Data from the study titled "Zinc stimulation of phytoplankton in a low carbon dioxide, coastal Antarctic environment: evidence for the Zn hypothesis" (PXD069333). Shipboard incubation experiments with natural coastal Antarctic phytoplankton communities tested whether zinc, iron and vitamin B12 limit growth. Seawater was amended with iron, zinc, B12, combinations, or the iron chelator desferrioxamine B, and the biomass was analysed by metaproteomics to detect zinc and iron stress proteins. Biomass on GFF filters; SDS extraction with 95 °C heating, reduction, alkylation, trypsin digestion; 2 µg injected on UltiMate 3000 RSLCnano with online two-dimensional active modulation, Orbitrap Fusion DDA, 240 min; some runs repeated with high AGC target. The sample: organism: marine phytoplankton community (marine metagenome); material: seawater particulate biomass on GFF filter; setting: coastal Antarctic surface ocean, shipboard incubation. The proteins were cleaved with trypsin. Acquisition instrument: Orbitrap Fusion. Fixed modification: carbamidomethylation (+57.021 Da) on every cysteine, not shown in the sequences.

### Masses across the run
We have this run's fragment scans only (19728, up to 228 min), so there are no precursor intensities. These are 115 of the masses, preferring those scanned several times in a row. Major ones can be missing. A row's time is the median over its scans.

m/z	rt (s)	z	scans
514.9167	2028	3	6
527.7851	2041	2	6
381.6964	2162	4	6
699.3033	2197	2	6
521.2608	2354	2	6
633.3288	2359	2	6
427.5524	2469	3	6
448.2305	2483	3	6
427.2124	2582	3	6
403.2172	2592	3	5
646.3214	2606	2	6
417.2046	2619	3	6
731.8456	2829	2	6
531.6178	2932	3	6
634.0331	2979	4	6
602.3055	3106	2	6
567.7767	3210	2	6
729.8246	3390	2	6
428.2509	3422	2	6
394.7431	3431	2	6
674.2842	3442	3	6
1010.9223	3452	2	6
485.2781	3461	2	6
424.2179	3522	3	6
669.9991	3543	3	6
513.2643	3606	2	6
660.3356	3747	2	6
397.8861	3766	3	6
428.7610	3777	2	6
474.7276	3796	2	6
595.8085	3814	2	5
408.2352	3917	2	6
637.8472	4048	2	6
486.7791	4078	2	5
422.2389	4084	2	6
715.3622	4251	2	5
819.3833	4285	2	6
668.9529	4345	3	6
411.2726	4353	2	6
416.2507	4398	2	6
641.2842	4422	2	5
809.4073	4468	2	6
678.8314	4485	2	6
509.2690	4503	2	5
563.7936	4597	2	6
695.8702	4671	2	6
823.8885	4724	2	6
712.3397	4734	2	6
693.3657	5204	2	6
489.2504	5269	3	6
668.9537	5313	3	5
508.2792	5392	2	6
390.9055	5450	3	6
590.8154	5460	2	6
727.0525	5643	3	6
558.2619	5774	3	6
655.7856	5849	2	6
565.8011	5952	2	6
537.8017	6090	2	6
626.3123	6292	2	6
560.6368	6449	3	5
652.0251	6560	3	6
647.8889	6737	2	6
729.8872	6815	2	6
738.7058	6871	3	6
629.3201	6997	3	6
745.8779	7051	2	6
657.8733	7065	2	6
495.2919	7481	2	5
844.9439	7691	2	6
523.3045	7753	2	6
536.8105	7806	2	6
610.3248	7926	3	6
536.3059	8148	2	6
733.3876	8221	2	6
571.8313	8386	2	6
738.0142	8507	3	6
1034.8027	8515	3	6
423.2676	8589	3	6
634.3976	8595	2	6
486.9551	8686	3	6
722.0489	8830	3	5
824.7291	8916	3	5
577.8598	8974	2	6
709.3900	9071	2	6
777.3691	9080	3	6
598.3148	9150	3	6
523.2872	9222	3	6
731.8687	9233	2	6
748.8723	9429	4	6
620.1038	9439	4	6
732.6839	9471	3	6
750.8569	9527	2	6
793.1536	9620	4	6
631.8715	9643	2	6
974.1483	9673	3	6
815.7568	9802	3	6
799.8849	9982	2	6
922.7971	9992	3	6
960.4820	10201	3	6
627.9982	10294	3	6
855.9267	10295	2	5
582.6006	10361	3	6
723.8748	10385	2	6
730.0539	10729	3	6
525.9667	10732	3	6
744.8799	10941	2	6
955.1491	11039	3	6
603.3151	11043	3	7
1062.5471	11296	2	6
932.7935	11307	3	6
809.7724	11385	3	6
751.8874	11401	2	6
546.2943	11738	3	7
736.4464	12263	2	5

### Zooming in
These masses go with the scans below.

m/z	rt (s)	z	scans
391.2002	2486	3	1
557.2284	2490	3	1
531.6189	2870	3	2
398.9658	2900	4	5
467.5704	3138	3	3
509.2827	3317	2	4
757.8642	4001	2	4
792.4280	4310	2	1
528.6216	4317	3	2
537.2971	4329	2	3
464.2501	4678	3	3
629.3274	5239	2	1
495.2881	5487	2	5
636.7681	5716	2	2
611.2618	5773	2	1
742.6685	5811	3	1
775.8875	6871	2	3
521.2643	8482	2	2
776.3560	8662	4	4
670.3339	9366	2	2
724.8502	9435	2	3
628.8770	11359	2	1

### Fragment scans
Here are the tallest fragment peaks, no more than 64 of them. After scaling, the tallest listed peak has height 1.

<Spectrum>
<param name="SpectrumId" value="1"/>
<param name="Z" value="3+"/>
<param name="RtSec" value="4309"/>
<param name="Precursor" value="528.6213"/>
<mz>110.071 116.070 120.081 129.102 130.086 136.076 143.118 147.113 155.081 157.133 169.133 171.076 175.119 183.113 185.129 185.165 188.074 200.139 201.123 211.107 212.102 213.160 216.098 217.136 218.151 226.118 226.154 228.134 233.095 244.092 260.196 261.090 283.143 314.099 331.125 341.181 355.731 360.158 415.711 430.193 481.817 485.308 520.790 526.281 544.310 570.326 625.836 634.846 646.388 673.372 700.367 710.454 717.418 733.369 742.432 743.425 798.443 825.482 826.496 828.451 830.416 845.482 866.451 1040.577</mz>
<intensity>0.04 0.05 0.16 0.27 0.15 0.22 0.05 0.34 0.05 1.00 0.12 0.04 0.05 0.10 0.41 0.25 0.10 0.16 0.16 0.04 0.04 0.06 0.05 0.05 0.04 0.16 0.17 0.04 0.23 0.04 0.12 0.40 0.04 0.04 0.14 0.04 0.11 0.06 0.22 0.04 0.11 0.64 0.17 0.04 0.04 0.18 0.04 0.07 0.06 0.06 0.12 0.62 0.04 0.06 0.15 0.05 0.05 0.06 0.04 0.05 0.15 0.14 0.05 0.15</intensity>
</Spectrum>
Labelled peaks: 147.113 y(1) | 260.196 y(2) | 485.308 y(4) | 710.454 y(6) | 355.731 y(6)(2+) | 825.482 y(7) | 1040.577 y(9) | 520.790 y(9)(2+) | 570.326 y(10)(2+) | 634.846 y(11)(2+) | 700.367 y(12)(2+) | 185.129 b(2) | 129.102 y(1)-18 | 130.086 y(1)-17 | 625.836 y(11)-18(2+) | 157.133 a(2) | 216.098 int SQ | 226.118 int PQ | 226.154 int PK | 233.095 int ME-28 | 244.092 int QD | 261.090 int ME | 331.125 int SQD | 341.181 int DPK | 360.158 int MEV | 430.193 int VSQD
Call: ALMEVSQDPKPQIK
Conf.: 99%

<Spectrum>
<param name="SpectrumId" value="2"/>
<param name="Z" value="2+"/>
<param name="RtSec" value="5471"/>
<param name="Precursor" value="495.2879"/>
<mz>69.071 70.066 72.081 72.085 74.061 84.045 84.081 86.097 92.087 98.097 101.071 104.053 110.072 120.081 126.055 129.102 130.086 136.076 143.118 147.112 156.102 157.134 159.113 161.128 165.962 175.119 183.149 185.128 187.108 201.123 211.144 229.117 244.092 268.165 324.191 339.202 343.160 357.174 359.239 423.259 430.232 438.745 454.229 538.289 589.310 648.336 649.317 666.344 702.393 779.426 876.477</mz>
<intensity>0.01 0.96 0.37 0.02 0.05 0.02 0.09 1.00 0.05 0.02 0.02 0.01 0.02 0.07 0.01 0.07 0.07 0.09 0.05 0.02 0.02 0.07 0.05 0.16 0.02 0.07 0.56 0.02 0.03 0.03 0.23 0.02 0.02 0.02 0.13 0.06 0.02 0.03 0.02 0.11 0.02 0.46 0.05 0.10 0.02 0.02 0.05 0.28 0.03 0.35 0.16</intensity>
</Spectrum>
Labelled peaks: 147.112 y(1) | 423.259 y(3) | 538.289 y(4) | 666.344 y(5) | 779.426 y(6) | 876.477 y(7) | 438.745 y(7)(2+) | 211.144 b(2) | 129.102 y(1)-18 | 130.086 y(1)-17 | 648.336 y(5)-18 | 649.317 y(5)-17 | 430.232 y(7)-17(2+) | 183.149 a(2) | 201.123 int DI-28 | 229.117 int DI | 244.092 int QD | 339.202 int PLQ | 357.174 int LQD | 454.229 int PLQD | 70.066 P immonium | 84.045 Q-17 immonium | 84.081 K-17 immonium | 86.097 L/I immonium | 101.071 Q immonium | 136.076 Y immonium
Call: LPLQDIYK
Conf.: 95%

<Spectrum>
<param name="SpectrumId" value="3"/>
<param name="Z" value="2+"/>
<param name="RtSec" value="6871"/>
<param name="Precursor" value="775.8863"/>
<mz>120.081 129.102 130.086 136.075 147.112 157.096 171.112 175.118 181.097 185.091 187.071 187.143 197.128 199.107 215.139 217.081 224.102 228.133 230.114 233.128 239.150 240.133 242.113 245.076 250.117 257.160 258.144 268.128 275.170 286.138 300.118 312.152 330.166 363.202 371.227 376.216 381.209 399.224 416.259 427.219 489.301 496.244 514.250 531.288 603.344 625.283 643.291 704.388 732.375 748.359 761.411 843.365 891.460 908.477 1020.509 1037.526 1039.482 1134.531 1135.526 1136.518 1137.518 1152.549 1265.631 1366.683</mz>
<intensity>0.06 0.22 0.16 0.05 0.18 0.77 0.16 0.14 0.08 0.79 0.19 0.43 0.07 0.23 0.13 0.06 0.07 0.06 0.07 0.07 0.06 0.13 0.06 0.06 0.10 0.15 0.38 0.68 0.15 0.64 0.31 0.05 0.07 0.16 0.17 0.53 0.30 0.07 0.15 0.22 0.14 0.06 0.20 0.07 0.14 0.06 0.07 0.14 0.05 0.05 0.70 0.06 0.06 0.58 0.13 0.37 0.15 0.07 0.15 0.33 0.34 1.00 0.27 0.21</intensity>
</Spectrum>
Labelled peaks: 147.112 y(1) | 275.170 y(2) | 376.216 y(3) | 489.301 y(4) | 603.344 y(5) | 704.388 y(6) | 761.411 y(7) | 381.209 y(7)(2+) | 908.477 y(8) | 1037.526 y(9) | 1152.549 y(10) | 1265.631 y(11) | 1366.683 y(12) | 732.375 y(13)(2+) | 185.091 b(2) | 286.138 b(3) | 399.224 b(4) | 514.250 b(5) | 643.291 b(6) | 129.102 y(1)-18 | 130.086 y(1)-17 | 257.160 y(2)-18 | 891.460 y(8)-17 | 1134.531 y(10)-18 | 1135.526 y(10)-17 | 268.128 b(3)-18 | 625.283 b(6)-18 | 157.096 a(2) | 258.144 a(3) | 371.227 a(4) | 171.112 int PT-28 | 181.097 int PT-18 | 187.143 int TL-28 | 197.128 int TL-18 | 199.107 int PT | 215.139 int TL | 217.081 int DE-28 | 228.133 int NL | 230.114 int TQ | 245.076 int DE | 312.152 int TLD-18 | 330.166 int TLD | 427.219 int PTLD | 120.081 F immonium
Call: SPTLDEFGTNLTQK
Conf.: 99%

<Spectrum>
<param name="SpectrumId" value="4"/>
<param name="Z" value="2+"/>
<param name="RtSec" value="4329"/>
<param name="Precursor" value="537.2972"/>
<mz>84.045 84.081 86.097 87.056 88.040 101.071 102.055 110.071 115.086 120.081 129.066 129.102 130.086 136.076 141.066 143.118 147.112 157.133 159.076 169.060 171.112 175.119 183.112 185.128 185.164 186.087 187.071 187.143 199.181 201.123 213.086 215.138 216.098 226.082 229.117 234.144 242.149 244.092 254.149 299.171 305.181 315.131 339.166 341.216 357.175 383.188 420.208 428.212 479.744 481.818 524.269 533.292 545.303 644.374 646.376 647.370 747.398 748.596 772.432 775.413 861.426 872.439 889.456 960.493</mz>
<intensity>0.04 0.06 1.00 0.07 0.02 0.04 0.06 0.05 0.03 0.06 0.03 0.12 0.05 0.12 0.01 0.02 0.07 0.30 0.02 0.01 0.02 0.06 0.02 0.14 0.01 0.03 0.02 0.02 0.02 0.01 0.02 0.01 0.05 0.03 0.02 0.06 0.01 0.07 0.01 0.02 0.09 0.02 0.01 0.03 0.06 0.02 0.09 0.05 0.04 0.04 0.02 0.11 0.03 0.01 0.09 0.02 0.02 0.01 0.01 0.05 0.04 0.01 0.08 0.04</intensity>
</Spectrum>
Labelled peaks: 147.112 y(1) | 234.144 y(2) | 305.181 y(3) | 420.208 y(4) | 533.292 y(5) | 646.376 y(6) | 775.413 y(7) | 889.456 y(8) | 960.493 y(9) | 185.128 b(2) | 299.171 b(3) | 428.212 b(4) | 129.102 y(1)-18 | 130.086 y(1)-17 | 872.439 y(8)-17 | 524.269 b(5)-17 | 157.133 a(2) | 141.066 int AS-18 | 159.076 int AS | 186.087 int AN | 187.071 int DA | 201.123 int ID-28 | 216.098 int NE-28 | 226.082 int NE-18 | 229.117 int ID | 244.092 int NE | 315.131 int ANE | 339.166 int NEL-18 | 357.175 int NEL | 84.045 E-18 immonium | 84.081 K-17 immonium | 86.097 L/I immonium | 87.056 N immonium | 88.040 D immonium | 102.055 E immonium
Call: LANELIDASK
Conf.: 99%

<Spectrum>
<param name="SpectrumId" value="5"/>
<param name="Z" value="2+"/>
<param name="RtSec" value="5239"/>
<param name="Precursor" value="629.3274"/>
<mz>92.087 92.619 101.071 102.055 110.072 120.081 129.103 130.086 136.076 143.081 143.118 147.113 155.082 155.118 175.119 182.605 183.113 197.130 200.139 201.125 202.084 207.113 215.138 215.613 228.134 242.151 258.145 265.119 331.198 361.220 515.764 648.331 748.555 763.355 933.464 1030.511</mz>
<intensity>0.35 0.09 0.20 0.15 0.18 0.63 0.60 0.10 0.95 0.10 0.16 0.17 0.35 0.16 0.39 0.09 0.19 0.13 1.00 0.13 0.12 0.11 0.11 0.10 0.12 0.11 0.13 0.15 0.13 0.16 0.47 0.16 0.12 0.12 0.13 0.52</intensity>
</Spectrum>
Labelled peaks: none made
Call: no confident match

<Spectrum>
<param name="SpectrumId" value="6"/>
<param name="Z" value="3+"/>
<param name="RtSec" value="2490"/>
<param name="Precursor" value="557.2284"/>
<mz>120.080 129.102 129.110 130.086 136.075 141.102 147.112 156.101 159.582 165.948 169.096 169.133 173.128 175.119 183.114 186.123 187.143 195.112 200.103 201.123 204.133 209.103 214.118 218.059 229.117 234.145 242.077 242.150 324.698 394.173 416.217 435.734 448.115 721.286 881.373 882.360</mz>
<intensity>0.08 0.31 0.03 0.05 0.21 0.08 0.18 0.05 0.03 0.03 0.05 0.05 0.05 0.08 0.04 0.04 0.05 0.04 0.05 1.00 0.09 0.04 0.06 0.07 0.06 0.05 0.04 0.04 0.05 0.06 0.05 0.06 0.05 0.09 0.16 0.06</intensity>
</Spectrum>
Labelled peaks: none made
Call: no reliable match

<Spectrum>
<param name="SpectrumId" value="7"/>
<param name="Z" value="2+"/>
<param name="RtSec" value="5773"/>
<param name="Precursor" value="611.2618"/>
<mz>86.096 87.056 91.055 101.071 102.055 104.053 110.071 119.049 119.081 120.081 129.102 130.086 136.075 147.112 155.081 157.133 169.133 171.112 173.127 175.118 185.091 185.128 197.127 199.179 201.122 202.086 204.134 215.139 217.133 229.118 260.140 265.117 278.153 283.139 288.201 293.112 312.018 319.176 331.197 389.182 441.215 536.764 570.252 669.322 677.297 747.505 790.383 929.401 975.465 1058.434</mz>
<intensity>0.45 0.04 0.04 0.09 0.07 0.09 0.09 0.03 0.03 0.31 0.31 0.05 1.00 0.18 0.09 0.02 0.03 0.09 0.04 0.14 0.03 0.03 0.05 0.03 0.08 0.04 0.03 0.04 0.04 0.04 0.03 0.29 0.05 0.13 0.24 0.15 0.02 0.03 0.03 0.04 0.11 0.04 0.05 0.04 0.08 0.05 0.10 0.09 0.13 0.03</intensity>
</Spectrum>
Labelled peaks: 147.112 y(1) | 278.153 y(2) | 441.215 y(3) | 570.252 y(4) | 669.322 y(5) | 929.401 y(7) | 1058.434 y(8) | 293.112 b(2) | 129.102 y(1)-18 | 130.086 y(1)-17 | 260.140 y(2)-18 | 265.117 a(2) | 102.055 E immonium | 104.053 M immonium | 136.075 Y immonium
Call: YEEMVEYMK
Conf.: 99%

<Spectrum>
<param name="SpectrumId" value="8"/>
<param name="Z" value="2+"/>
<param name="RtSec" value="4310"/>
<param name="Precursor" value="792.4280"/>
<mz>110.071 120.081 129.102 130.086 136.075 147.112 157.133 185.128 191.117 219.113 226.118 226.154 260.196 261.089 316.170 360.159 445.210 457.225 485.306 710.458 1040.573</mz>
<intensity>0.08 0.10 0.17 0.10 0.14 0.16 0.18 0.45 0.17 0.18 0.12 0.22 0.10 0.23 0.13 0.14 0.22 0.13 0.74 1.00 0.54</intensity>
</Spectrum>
Same neutral mass as scan 1, at another charge and at about the same time. The peaks in common include that scan's b(2), y(1), y(2), y(4), y(6) and y(9).
Labelled peaks: 147.112 y(1) | 260.196 y(2) | 485.306 y(4) | 710.458 y(6) | 1040.573 y(9) | 185.128 b(2) | 316.170 b(3) | 445.210 b(4) | 129.102 y(1)-18 | 130.086 y(1)-17 | 157.133 a(2) | 226.118 int PQ | 226.154 int PK | 261.089 int ME | 360.159 int MEV
Call: ALMEVSQDPKPQIK
Conf.: 99%

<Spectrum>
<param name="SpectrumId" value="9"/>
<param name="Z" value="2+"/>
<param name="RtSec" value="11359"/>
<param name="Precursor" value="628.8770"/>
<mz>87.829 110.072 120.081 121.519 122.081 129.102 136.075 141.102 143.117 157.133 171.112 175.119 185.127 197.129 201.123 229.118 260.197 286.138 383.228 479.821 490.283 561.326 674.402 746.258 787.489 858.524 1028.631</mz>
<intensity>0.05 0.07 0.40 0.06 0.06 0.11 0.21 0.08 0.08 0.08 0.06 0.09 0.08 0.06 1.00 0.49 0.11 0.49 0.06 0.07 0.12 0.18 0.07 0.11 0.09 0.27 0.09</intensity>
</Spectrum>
Labelled peaks: 260.197 y(2) | 490.283 y(4) | 561.326 y(5) | 674.402 y(6) | 787.489 y(7) | 858.524 y(8) | 1028.631 y(10) | 229.118 b(2) | 286.138 b(3) | 129.102 y(1)-18 | 201.123 a(2) | 143.117 int LG-28 | 157.133 int LA-28 | 171.112 int LG | 185.127 int LA
Call: DLGLALLATELK
Conf.: 99%

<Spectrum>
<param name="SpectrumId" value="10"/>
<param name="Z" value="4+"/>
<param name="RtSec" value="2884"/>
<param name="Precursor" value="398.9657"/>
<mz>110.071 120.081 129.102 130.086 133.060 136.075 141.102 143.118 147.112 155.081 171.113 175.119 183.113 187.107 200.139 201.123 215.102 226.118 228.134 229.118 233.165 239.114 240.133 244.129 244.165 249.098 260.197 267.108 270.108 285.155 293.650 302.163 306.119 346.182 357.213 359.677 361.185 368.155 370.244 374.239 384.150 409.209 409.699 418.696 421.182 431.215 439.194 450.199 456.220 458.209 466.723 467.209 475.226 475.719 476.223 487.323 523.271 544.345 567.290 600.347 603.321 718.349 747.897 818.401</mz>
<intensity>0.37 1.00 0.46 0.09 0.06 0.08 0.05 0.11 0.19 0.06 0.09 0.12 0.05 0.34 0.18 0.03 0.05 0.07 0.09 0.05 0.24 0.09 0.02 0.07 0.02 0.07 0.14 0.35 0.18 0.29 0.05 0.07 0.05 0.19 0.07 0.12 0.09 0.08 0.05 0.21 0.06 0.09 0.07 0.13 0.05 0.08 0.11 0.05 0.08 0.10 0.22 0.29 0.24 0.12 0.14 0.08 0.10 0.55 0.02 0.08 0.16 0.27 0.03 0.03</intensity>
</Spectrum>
Labelled peaks: 147.112 y(1) | 260.197 y(2) | 374.239 y(3) | 487.323 y(4) | 244.165 y(4)(2+) | 544.345 y(5) | 267.108 b(2) | 368.155 b(3) | 439.194 b(4) | 567.290 b(5) | 361.185 b(7)(2+) | 418.696 b(8)(2+) | 475.719 b(9)(2+) | 129.102 y(1)-18 | 130.086 y(1)-17 | 357.213 y(3)-17 | 249.098 b(2)-18 | 421.182 b(4)-18 | 467.209 b(9)-17(2+) | 239.114 a(2) | 270.108 int PGD | 285.155 int GLN | 384.150 int PGDN | 110.071 H immonium | 476.223 b(9)(2+) iso1
Call: HETAKPGDNVGLNIK
Conf.: 99%

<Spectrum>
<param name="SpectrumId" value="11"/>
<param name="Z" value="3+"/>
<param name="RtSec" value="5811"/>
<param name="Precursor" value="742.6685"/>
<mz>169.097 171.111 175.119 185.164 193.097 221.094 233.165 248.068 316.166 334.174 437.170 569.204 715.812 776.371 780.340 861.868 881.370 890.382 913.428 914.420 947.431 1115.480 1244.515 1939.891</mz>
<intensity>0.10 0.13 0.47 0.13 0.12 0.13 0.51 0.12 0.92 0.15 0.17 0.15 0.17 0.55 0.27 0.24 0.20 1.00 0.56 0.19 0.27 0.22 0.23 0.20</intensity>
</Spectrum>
Labelled peaks: 175.119 y(1) | 776.371 y(8) | 913.428 y(9) | 1115.480 y(11) | 1244.515 y(12) | 715.812 y(14)(2+) | 780.340 y(15)(2+) | 890.382 y(17)(2+) | 334.174 b(3) | 861.868 b(17)(2+) | 881.370 y(17)-18(2+) | 169.097 b(2)-18 | 316.166 b(3)-18 | 171.111 int IG | 193.097 int GY-28 | 221.094 int GY
Call: VSFIGYESVESDHGTGGNTNR
Conf.: 99%

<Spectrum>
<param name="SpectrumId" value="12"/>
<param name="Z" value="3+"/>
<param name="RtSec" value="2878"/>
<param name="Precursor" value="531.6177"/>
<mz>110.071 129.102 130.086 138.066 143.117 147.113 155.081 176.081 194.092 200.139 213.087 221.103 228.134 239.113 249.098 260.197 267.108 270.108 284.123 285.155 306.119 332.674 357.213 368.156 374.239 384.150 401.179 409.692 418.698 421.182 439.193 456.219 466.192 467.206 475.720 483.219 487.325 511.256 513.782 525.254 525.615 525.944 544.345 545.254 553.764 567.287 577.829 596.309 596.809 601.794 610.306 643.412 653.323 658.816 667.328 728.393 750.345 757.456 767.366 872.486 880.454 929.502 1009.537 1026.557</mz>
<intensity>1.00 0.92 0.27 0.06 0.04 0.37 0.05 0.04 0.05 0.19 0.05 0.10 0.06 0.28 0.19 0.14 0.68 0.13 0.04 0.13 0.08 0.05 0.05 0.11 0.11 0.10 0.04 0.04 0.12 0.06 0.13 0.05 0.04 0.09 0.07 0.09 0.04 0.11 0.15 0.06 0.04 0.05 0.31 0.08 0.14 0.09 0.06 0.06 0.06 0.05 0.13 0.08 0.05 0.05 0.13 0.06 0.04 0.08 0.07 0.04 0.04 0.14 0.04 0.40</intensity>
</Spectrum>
The same neutral mass as scan 10, in a different charge state and at about the same time. Recurring here: that scan's b(5), b(8)(2+), b(9)(2+), y(1), y(2), y(3), y(4) and y(5).
Labelled peaks: 147.113 y(1) | 260.197 y(2) | 374.239 y(3) | 487.325 y(4) | 544.345 y(5) | 643.412 y(6) | 757.456 y(7) | 872.486 y(8) | 929.502 y(9) | 1026.557 y(10) | 513.782 y(10)(2+) | 577.829 y(11)(2+) | 728.393 y(14)(2+) | 267.108 b(2) | 368.156 b(3) | 439.193 b(4) | 567.287 b(5) | 332.674 b(6)(2+) | 418.698 b(8)(2+) | 475.720 b(9)(2+) | 525.254 b(10)(2+) | 553.764 b(11)(2+) | 610.306 b(12)(2+) | 667.328 b(13)(2+) | 129.102 y(1)-18 | 130.086 y(1)-17 | 357.213 y(3)-17 | 1009.537 y(10)-17 | 249.098 b(2)-18 | 421.182 b(4)-18 | 409.692 b(8)-18(2+) | 467.206 b(9)-17(2+) | 545.254 b(11)-17(2+) | 601.794 b(12)-17(2+) | 658.816 b(13)-17(2+) | 239.113 a(2) | 525.615 prec-18(3+) | 525.944 prec-17(3+) | 155.081 int PG | 200.139 int AK | 228.134 int LN | 270.108 int PGD | 285.155 int GLN | 384.150 int PGDN | 483.219 int PGDNV | 110.071 H immonium
Call: HETAKPGDNVGLNIK
Conf.: 99%

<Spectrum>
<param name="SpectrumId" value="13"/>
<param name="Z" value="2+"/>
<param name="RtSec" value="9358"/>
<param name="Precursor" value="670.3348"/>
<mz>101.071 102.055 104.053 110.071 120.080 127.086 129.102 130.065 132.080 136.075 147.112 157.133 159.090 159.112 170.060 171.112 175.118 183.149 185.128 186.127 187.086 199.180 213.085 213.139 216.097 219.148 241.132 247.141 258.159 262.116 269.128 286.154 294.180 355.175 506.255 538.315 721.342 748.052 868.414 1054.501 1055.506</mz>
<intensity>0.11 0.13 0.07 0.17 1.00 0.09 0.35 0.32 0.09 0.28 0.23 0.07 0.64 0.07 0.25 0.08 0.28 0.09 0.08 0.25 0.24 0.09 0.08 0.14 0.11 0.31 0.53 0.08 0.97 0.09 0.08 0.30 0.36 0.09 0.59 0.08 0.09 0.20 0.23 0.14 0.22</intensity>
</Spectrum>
Labelled peaks: 147.112 y(1) | 294.180 y(2) | 506.255 y(4) | 721.342 y(6) | 868.414 y(7) | 1054.501 y(9) | 286.154 b(2) | 129.102 y(1)-18 | 355.175 b(3)-18 | 258.159 a(2) | 213.085 int PD | 216.097 int NT | 219.148 int VF-28 | 247.141 int VF | 262.116 int FN | 120.080 F immonium | 159.090 W immonium
Call: WVSVFNTPDFK
Conf.: 99%

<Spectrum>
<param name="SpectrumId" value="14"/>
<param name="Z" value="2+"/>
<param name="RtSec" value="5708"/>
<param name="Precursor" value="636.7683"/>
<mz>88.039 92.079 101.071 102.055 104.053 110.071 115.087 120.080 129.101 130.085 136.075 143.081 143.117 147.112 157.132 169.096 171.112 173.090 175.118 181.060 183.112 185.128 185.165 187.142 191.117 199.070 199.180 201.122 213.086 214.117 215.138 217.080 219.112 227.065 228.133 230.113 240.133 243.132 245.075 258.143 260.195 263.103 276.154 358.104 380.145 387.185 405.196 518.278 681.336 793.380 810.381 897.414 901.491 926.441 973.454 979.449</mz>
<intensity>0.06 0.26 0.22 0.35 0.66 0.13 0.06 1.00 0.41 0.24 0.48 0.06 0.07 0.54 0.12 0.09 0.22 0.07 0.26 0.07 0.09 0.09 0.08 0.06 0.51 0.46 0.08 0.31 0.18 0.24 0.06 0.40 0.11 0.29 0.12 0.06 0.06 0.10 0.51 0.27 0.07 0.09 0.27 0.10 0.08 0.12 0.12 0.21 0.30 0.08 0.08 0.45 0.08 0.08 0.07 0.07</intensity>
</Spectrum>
Labelled peaks: 147.112 y(1) | 276.154 y(2) | 405.196 y(3) | 518.278 y(4) | 681.336 y(5) | 810.381 y(6) | 897.414 y(7) | 245.075 b(2) | 129.101 y(1)-18 | 130.085 y(1)-17 | 258.143 y(2)-18 | 387.185 y(3)-18 | 227.065 b(2)-18 | 358.104 b(3)-18 | 102.055 a(1) | 217.080 a(2) | 215.138 int LE-28 | 243.132 int LE | 380.145 int SEY | 88.039 D immonium | 104.053 M immonium | 136.075 Y immonium
Call: EDMSEYLEEK
Conf.: 99%

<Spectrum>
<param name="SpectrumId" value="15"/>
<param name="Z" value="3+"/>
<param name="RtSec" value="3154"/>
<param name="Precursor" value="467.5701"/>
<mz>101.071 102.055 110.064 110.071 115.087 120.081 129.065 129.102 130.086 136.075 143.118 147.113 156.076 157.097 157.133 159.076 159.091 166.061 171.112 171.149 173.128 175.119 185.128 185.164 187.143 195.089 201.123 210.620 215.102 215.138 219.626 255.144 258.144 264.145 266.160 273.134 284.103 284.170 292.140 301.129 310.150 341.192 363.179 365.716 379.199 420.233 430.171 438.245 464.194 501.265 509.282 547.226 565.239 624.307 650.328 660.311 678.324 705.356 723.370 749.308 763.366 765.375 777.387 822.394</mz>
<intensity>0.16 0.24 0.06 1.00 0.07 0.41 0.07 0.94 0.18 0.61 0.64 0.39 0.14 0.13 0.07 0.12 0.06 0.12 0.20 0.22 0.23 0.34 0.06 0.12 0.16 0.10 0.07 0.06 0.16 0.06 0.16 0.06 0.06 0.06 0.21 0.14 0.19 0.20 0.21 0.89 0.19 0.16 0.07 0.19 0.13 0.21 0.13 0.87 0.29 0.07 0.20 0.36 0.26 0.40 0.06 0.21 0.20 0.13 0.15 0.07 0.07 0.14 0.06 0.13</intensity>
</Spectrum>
Labelled peaks: 147.113 y(1) | 284.170 y(2) | 341.192 y(3) | 438.245 y(4) | 219.626 y(4)(2+) | 509.282 y(5) | 255.144 y(5)(2+) | 624.307 y(6) | 723.370 y(7) | 301.129 b(2) | 464.194 b(3) | 565.239 b(4) | 678.324 b(5) | 777.387 b(6) | 129.102 y(1)-18 | 130.086 y(1)-17 | 266.160 y(2)-18 | 420.233 y(4)-18 | 547.226 b(4)-18 | 660.311 b(5)-18 | 273.134 a(2) | 650.328 a(5) | 187.143 int TI-28 | 215.102 int VD | 215.138 int TI | 292.140 int PGH | 363.179 int APGH | 110.071 H immonium | 136.075 Y immonium
Call: YHYTIVDAPGHK
Conf.: 99%

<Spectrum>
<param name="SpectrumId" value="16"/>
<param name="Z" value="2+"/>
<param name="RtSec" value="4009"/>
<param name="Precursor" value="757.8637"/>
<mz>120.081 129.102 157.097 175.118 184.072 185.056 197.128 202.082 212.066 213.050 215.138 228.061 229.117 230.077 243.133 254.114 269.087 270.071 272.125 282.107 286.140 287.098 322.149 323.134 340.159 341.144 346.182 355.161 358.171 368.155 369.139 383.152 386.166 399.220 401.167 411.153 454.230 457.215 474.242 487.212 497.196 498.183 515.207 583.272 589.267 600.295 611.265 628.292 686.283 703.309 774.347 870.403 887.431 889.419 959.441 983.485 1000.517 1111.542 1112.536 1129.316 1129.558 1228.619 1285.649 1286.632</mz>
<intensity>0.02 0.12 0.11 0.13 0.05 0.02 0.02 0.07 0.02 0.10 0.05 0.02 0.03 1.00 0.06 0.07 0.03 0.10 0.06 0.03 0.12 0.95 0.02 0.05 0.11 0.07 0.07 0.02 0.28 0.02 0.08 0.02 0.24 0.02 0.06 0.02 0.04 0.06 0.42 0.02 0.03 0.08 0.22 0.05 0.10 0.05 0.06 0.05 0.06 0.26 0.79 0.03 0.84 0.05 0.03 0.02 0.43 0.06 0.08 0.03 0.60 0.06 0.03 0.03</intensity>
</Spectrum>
Labelled peaks: 175.118 y(1) | 346.182 y(3) | 474.242 y(4) | 589.267 y(5) | 703.309 y(6) | 774.347 y(7) | 887.431 y(8) | 1000.517 y(9) | 1129.558 y(10) | 1228.619 y(11) | 1285.649 y(12) | 230.077 b(2) | 287.098 b(3) | 386.166 b(4) | 515.207 b(5) | 628.292 b(6) | 457.215 y(4)-17 | 686.283 y(6)-17 | 870.403 y(8)-17 | 983.485 y(9)-17 | 1111.542 y(10)-18 | 1112.536 y(10)-17 | 212.066 b(2)-18 | 213.050 b(2)-17 | 269.087 b(3)-18 | 270.071 b(3)-17 | 368.155 b(4)-18 | 369.139 b(4)-17 | 497.196 b(5)-18 | 498.183 b(5)-17 | 611.265 b(6)-17 | 202.082 a(2) | 358.171 a(4) | 487.212 a(5) | 600.295 a(6) | 129.102 int GV-28 | 157.097 int GV | 215.138 int EI-28 | 229.117 int VE | 243.133 int EI | 272.125 int DGV | 286.140 int GVE | 399.220 int GVEI | 401.167 int DGVE
Call: NDGVEIIANDQGNR
Conf.: 99%

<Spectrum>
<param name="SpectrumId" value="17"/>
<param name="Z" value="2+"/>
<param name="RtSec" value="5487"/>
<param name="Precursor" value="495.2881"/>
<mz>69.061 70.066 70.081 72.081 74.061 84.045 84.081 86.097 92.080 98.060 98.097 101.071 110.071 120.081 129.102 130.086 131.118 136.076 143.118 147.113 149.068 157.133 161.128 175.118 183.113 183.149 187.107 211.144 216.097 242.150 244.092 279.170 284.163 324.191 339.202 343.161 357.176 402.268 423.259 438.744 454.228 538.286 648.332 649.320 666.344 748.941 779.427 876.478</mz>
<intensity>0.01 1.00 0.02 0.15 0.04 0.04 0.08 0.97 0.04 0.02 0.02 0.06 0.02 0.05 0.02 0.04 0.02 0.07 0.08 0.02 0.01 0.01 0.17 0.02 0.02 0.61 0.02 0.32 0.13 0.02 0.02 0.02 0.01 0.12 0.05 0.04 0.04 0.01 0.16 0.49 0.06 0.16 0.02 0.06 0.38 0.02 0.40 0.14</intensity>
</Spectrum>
The same precursor as scan 2 and at about the same time. Shared peaks include scan 2's b(2), y(1), y(3), y(4), y(5), y(6), y(7) and y(7)(2+).
Labelled peaks: 147.113 y(1) | 423.259 y(3) | 538.286 y(4) | 666.344 y(5) | 779.427 y(6) | 876.478 y(7) | 438.744 y(7)(2+) | 211.144 b(2) | 129.102 y(1)-18 | 130.086 y(1)-17 | 648.332 y(5)-18 | 649.320 y(5)-17 | 183.149 a(2) | 216.097 int QD-28 | 242.150 int LQ | 244.092 int QD | 339.202 int PLQ | 357.176 int LQD | 454.228 int PLQD | 70.066 P immonium | 84.045 Q-17 immonium | 84.081 K-17 immonium | 86.097 L/I immonium | 101.071 Q immonium | 136.076 Y immonium
Call: LPLQDIYK
Conf.: 95%

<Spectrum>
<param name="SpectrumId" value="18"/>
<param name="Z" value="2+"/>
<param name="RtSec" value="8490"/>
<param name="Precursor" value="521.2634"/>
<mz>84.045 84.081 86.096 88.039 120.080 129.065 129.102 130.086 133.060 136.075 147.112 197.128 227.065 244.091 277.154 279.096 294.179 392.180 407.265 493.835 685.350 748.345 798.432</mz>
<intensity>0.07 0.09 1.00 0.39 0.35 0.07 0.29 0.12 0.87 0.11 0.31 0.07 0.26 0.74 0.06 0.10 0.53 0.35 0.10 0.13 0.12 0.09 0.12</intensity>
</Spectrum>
Labelled peaks: 147.112 y(1) | 294.179 y(2) | 407.265 y(3) | 685.350 y(5) | 798.432 y(6) | 244.091 b(2) | 748.345 b(6) | 129.102 y(1)-18 | 130.086 y(1)-17 | 277.154 y(2)-17 | 227.065 b(2)-17 | 88.039 a(1) | 279.096 int YD | 392.180 int IYD | 84.045 Q-17 immonium | 84.081 K-17 immonium | 86.096 L/I immonium | 120.080 F immonium | 136.075 Y immonium
Call: DQIYDIFK
Conf.: 90%

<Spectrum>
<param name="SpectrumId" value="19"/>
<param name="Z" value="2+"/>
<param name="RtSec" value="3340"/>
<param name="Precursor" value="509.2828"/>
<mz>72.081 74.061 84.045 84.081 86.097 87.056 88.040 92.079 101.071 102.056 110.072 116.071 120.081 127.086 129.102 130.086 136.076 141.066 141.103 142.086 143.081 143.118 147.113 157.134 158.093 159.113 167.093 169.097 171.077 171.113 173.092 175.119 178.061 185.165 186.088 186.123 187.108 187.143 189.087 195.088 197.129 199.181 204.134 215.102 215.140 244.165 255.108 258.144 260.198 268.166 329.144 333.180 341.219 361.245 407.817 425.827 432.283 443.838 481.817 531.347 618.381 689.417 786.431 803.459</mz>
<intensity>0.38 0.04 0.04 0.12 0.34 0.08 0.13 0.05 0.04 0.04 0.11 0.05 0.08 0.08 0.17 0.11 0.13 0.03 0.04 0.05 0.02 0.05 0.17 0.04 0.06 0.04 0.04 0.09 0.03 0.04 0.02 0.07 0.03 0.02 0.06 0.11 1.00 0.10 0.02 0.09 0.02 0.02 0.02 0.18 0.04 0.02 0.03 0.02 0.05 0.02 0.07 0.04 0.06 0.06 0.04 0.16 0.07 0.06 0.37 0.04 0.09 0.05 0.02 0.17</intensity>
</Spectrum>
Labelled peaks: 147.113 y(1) | 260.198 y(2) | 361.245 y(3) | 432.283 y(4) | 531.347 y(5) | 618.381 y(6) | 689.417 y(7) | 803.459 y(8) | 215.102 b(2) | 329.144 b(3) | 129.102 y(1)-18 | 130.086 y(1)-17 | 786.431 y(8)-17 | 88.040 a(1) | 187.108 a(2) | 143.118 int VA-28 | 158.093 int NA-28 | 171.113 int VA | 173.092 int AT | 186.088 int NA | 187.143 int TI-28 | 197.129 int TI-18 | 215.140 int TI | 258.144 int ASV | 72.081 V immonium | 74.061 T immonium | 84.081 K-17 immonium | 86.097 L/I immonium | 87.056 N immonium
Call: DVNASVATIK
Conf.: 99%

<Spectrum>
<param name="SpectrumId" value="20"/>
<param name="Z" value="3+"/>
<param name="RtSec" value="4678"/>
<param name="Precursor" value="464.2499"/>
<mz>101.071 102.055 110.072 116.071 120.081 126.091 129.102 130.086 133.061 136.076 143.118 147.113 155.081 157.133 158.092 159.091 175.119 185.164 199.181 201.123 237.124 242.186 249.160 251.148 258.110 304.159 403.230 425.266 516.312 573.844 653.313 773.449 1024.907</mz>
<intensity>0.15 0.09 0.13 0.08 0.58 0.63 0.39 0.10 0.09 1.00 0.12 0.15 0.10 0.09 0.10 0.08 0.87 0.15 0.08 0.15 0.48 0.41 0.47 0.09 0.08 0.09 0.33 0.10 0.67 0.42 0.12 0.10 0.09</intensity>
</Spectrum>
Labelled peaks: 175.119 y(1) | 304.159 y(2) | 403.230 y(3) | 516.312 y(4) | 773.449 y(7) | 158.092 y(1)-17 | 237.124 a(2) | 155.081 int GP | 101.071 Q immonium | 102.055 E immonium | 136.076 Y immonium
Call: TYQGPATGVIVER
Conf.: 90%

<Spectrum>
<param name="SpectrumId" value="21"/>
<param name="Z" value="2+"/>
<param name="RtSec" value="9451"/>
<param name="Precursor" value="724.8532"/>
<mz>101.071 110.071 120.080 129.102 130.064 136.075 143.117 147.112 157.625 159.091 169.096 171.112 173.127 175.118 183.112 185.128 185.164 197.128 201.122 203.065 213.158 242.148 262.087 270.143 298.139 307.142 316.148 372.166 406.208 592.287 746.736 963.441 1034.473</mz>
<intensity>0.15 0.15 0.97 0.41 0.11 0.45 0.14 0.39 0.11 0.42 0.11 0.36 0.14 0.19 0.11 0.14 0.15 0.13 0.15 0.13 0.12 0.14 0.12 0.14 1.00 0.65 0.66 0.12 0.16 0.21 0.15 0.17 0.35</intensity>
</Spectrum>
Labelled peaks: 147.112 y(1) | 307.142 y(2) | 406.208 y(3) | 592.287 y(4) | 963.441 y(7) | 1034.473 y(8) | 203.065 b(2) | 316.148 b(3) | 129.102 y(1)-18 | 298.139 b(3)-18 | 143.117 int VA-28 | 171.112 int VA | 173.127 int SI-28 | 183.112 int SI-18 | 185.164 int IV-28 | 201.122 int SI | 213.158 int IV | 372.166 int GWQ | 101.071 Q immonium | 159.091 W immonium
Call: DSIVAGWQWVCK
Conf.: 99%

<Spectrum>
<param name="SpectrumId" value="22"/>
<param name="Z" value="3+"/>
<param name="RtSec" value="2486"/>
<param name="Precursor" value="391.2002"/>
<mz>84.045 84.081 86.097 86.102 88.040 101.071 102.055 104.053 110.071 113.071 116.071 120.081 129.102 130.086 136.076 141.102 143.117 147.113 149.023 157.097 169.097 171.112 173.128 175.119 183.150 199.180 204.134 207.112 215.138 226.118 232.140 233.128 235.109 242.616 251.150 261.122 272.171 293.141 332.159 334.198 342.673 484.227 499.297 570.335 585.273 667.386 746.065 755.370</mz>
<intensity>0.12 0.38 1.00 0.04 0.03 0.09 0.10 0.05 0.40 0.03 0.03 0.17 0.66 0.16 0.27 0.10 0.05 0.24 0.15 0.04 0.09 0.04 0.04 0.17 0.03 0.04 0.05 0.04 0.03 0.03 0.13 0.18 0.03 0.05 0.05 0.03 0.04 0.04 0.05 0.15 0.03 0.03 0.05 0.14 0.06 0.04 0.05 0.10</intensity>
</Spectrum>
Labelled peaks: 175.119 y(1) | 232.140 y(2) | 484.227 y(4) | 242.616 y(4)(2+) | 585.273 y(5) | 293.141 y(5)(2+) | 342.673 y(6)(2+) | 755.370 y(7) | 157.097 b(2) | 129.102 a(2) | 332.159 int PYA | 88.040 D immonium | 110.071 H immonium | 136.076 Y immonium
Call: GVPYAVTHDGR
Conf.: 99%

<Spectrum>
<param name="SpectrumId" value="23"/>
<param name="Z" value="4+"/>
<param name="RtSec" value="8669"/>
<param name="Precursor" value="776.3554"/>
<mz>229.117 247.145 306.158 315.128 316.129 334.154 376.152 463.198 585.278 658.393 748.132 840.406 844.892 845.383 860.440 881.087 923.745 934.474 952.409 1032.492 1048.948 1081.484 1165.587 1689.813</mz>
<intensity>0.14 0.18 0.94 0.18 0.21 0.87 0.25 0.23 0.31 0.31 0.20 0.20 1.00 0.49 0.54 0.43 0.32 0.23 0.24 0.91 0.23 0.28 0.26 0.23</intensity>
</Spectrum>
Labelled peaks: 658.393 y(5) | 860.440 y(7) | 1032.492 y(9) | 585.278 y(10)(2+) | 844.892 y(15)(2+) | 923.745 y(25)(3+) | 334.154 b(2) | 463.198 b(3) | 845.383 b(7)-18 | 306.158 a(2) | 229.117 int EV | 316.129 int WE
Call: FWEVVSDEHGIDPTGTYHGDSDLQLER
Conf.: 45%
Could also be: FWEVISDEHGVDPTGTYHGDSDLQLER 40%
More than one sequence is compatible with the scan.

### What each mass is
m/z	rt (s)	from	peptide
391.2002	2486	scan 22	GVPYAVTHDGR
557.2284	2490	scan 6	not assigned
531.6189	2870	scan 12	HETAKPGDNVGLNIK
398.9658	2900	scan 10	HETAKPGDNVGLNIK
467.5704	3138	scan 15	YHYTIVDAPGHK
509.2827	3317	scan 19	DVNASVATIK
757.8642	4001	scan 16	NDGVEIIANDQGNR
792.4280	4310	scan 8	ALMEVSQDPKPQIK
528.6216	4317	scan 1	ALMEVSQDPKPQIK
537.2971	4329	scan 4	LANELIDASK
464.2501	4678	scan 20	TYQGPATGVIVER
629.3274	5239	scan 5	not assigned
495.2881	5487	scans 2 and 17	LPLQDIYK
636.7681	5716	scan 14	EDMSEYLEEK
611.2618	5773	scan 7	YEEMVEYMK
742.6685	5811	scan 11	VSFIGYESVESDHGTGGNTNR
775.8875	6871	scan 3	SPTLDEFGTNLTQK
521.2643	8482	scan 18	DQIYDIFK
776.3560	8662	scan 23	FWEVVSDEHGIDPTGTYHGDSDLQLER (only a guess)
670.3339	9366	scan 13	WVSVFNTPDFK
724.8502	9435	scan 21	DSIVAGWQWVCK
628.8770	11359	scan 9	DLGLALLATELK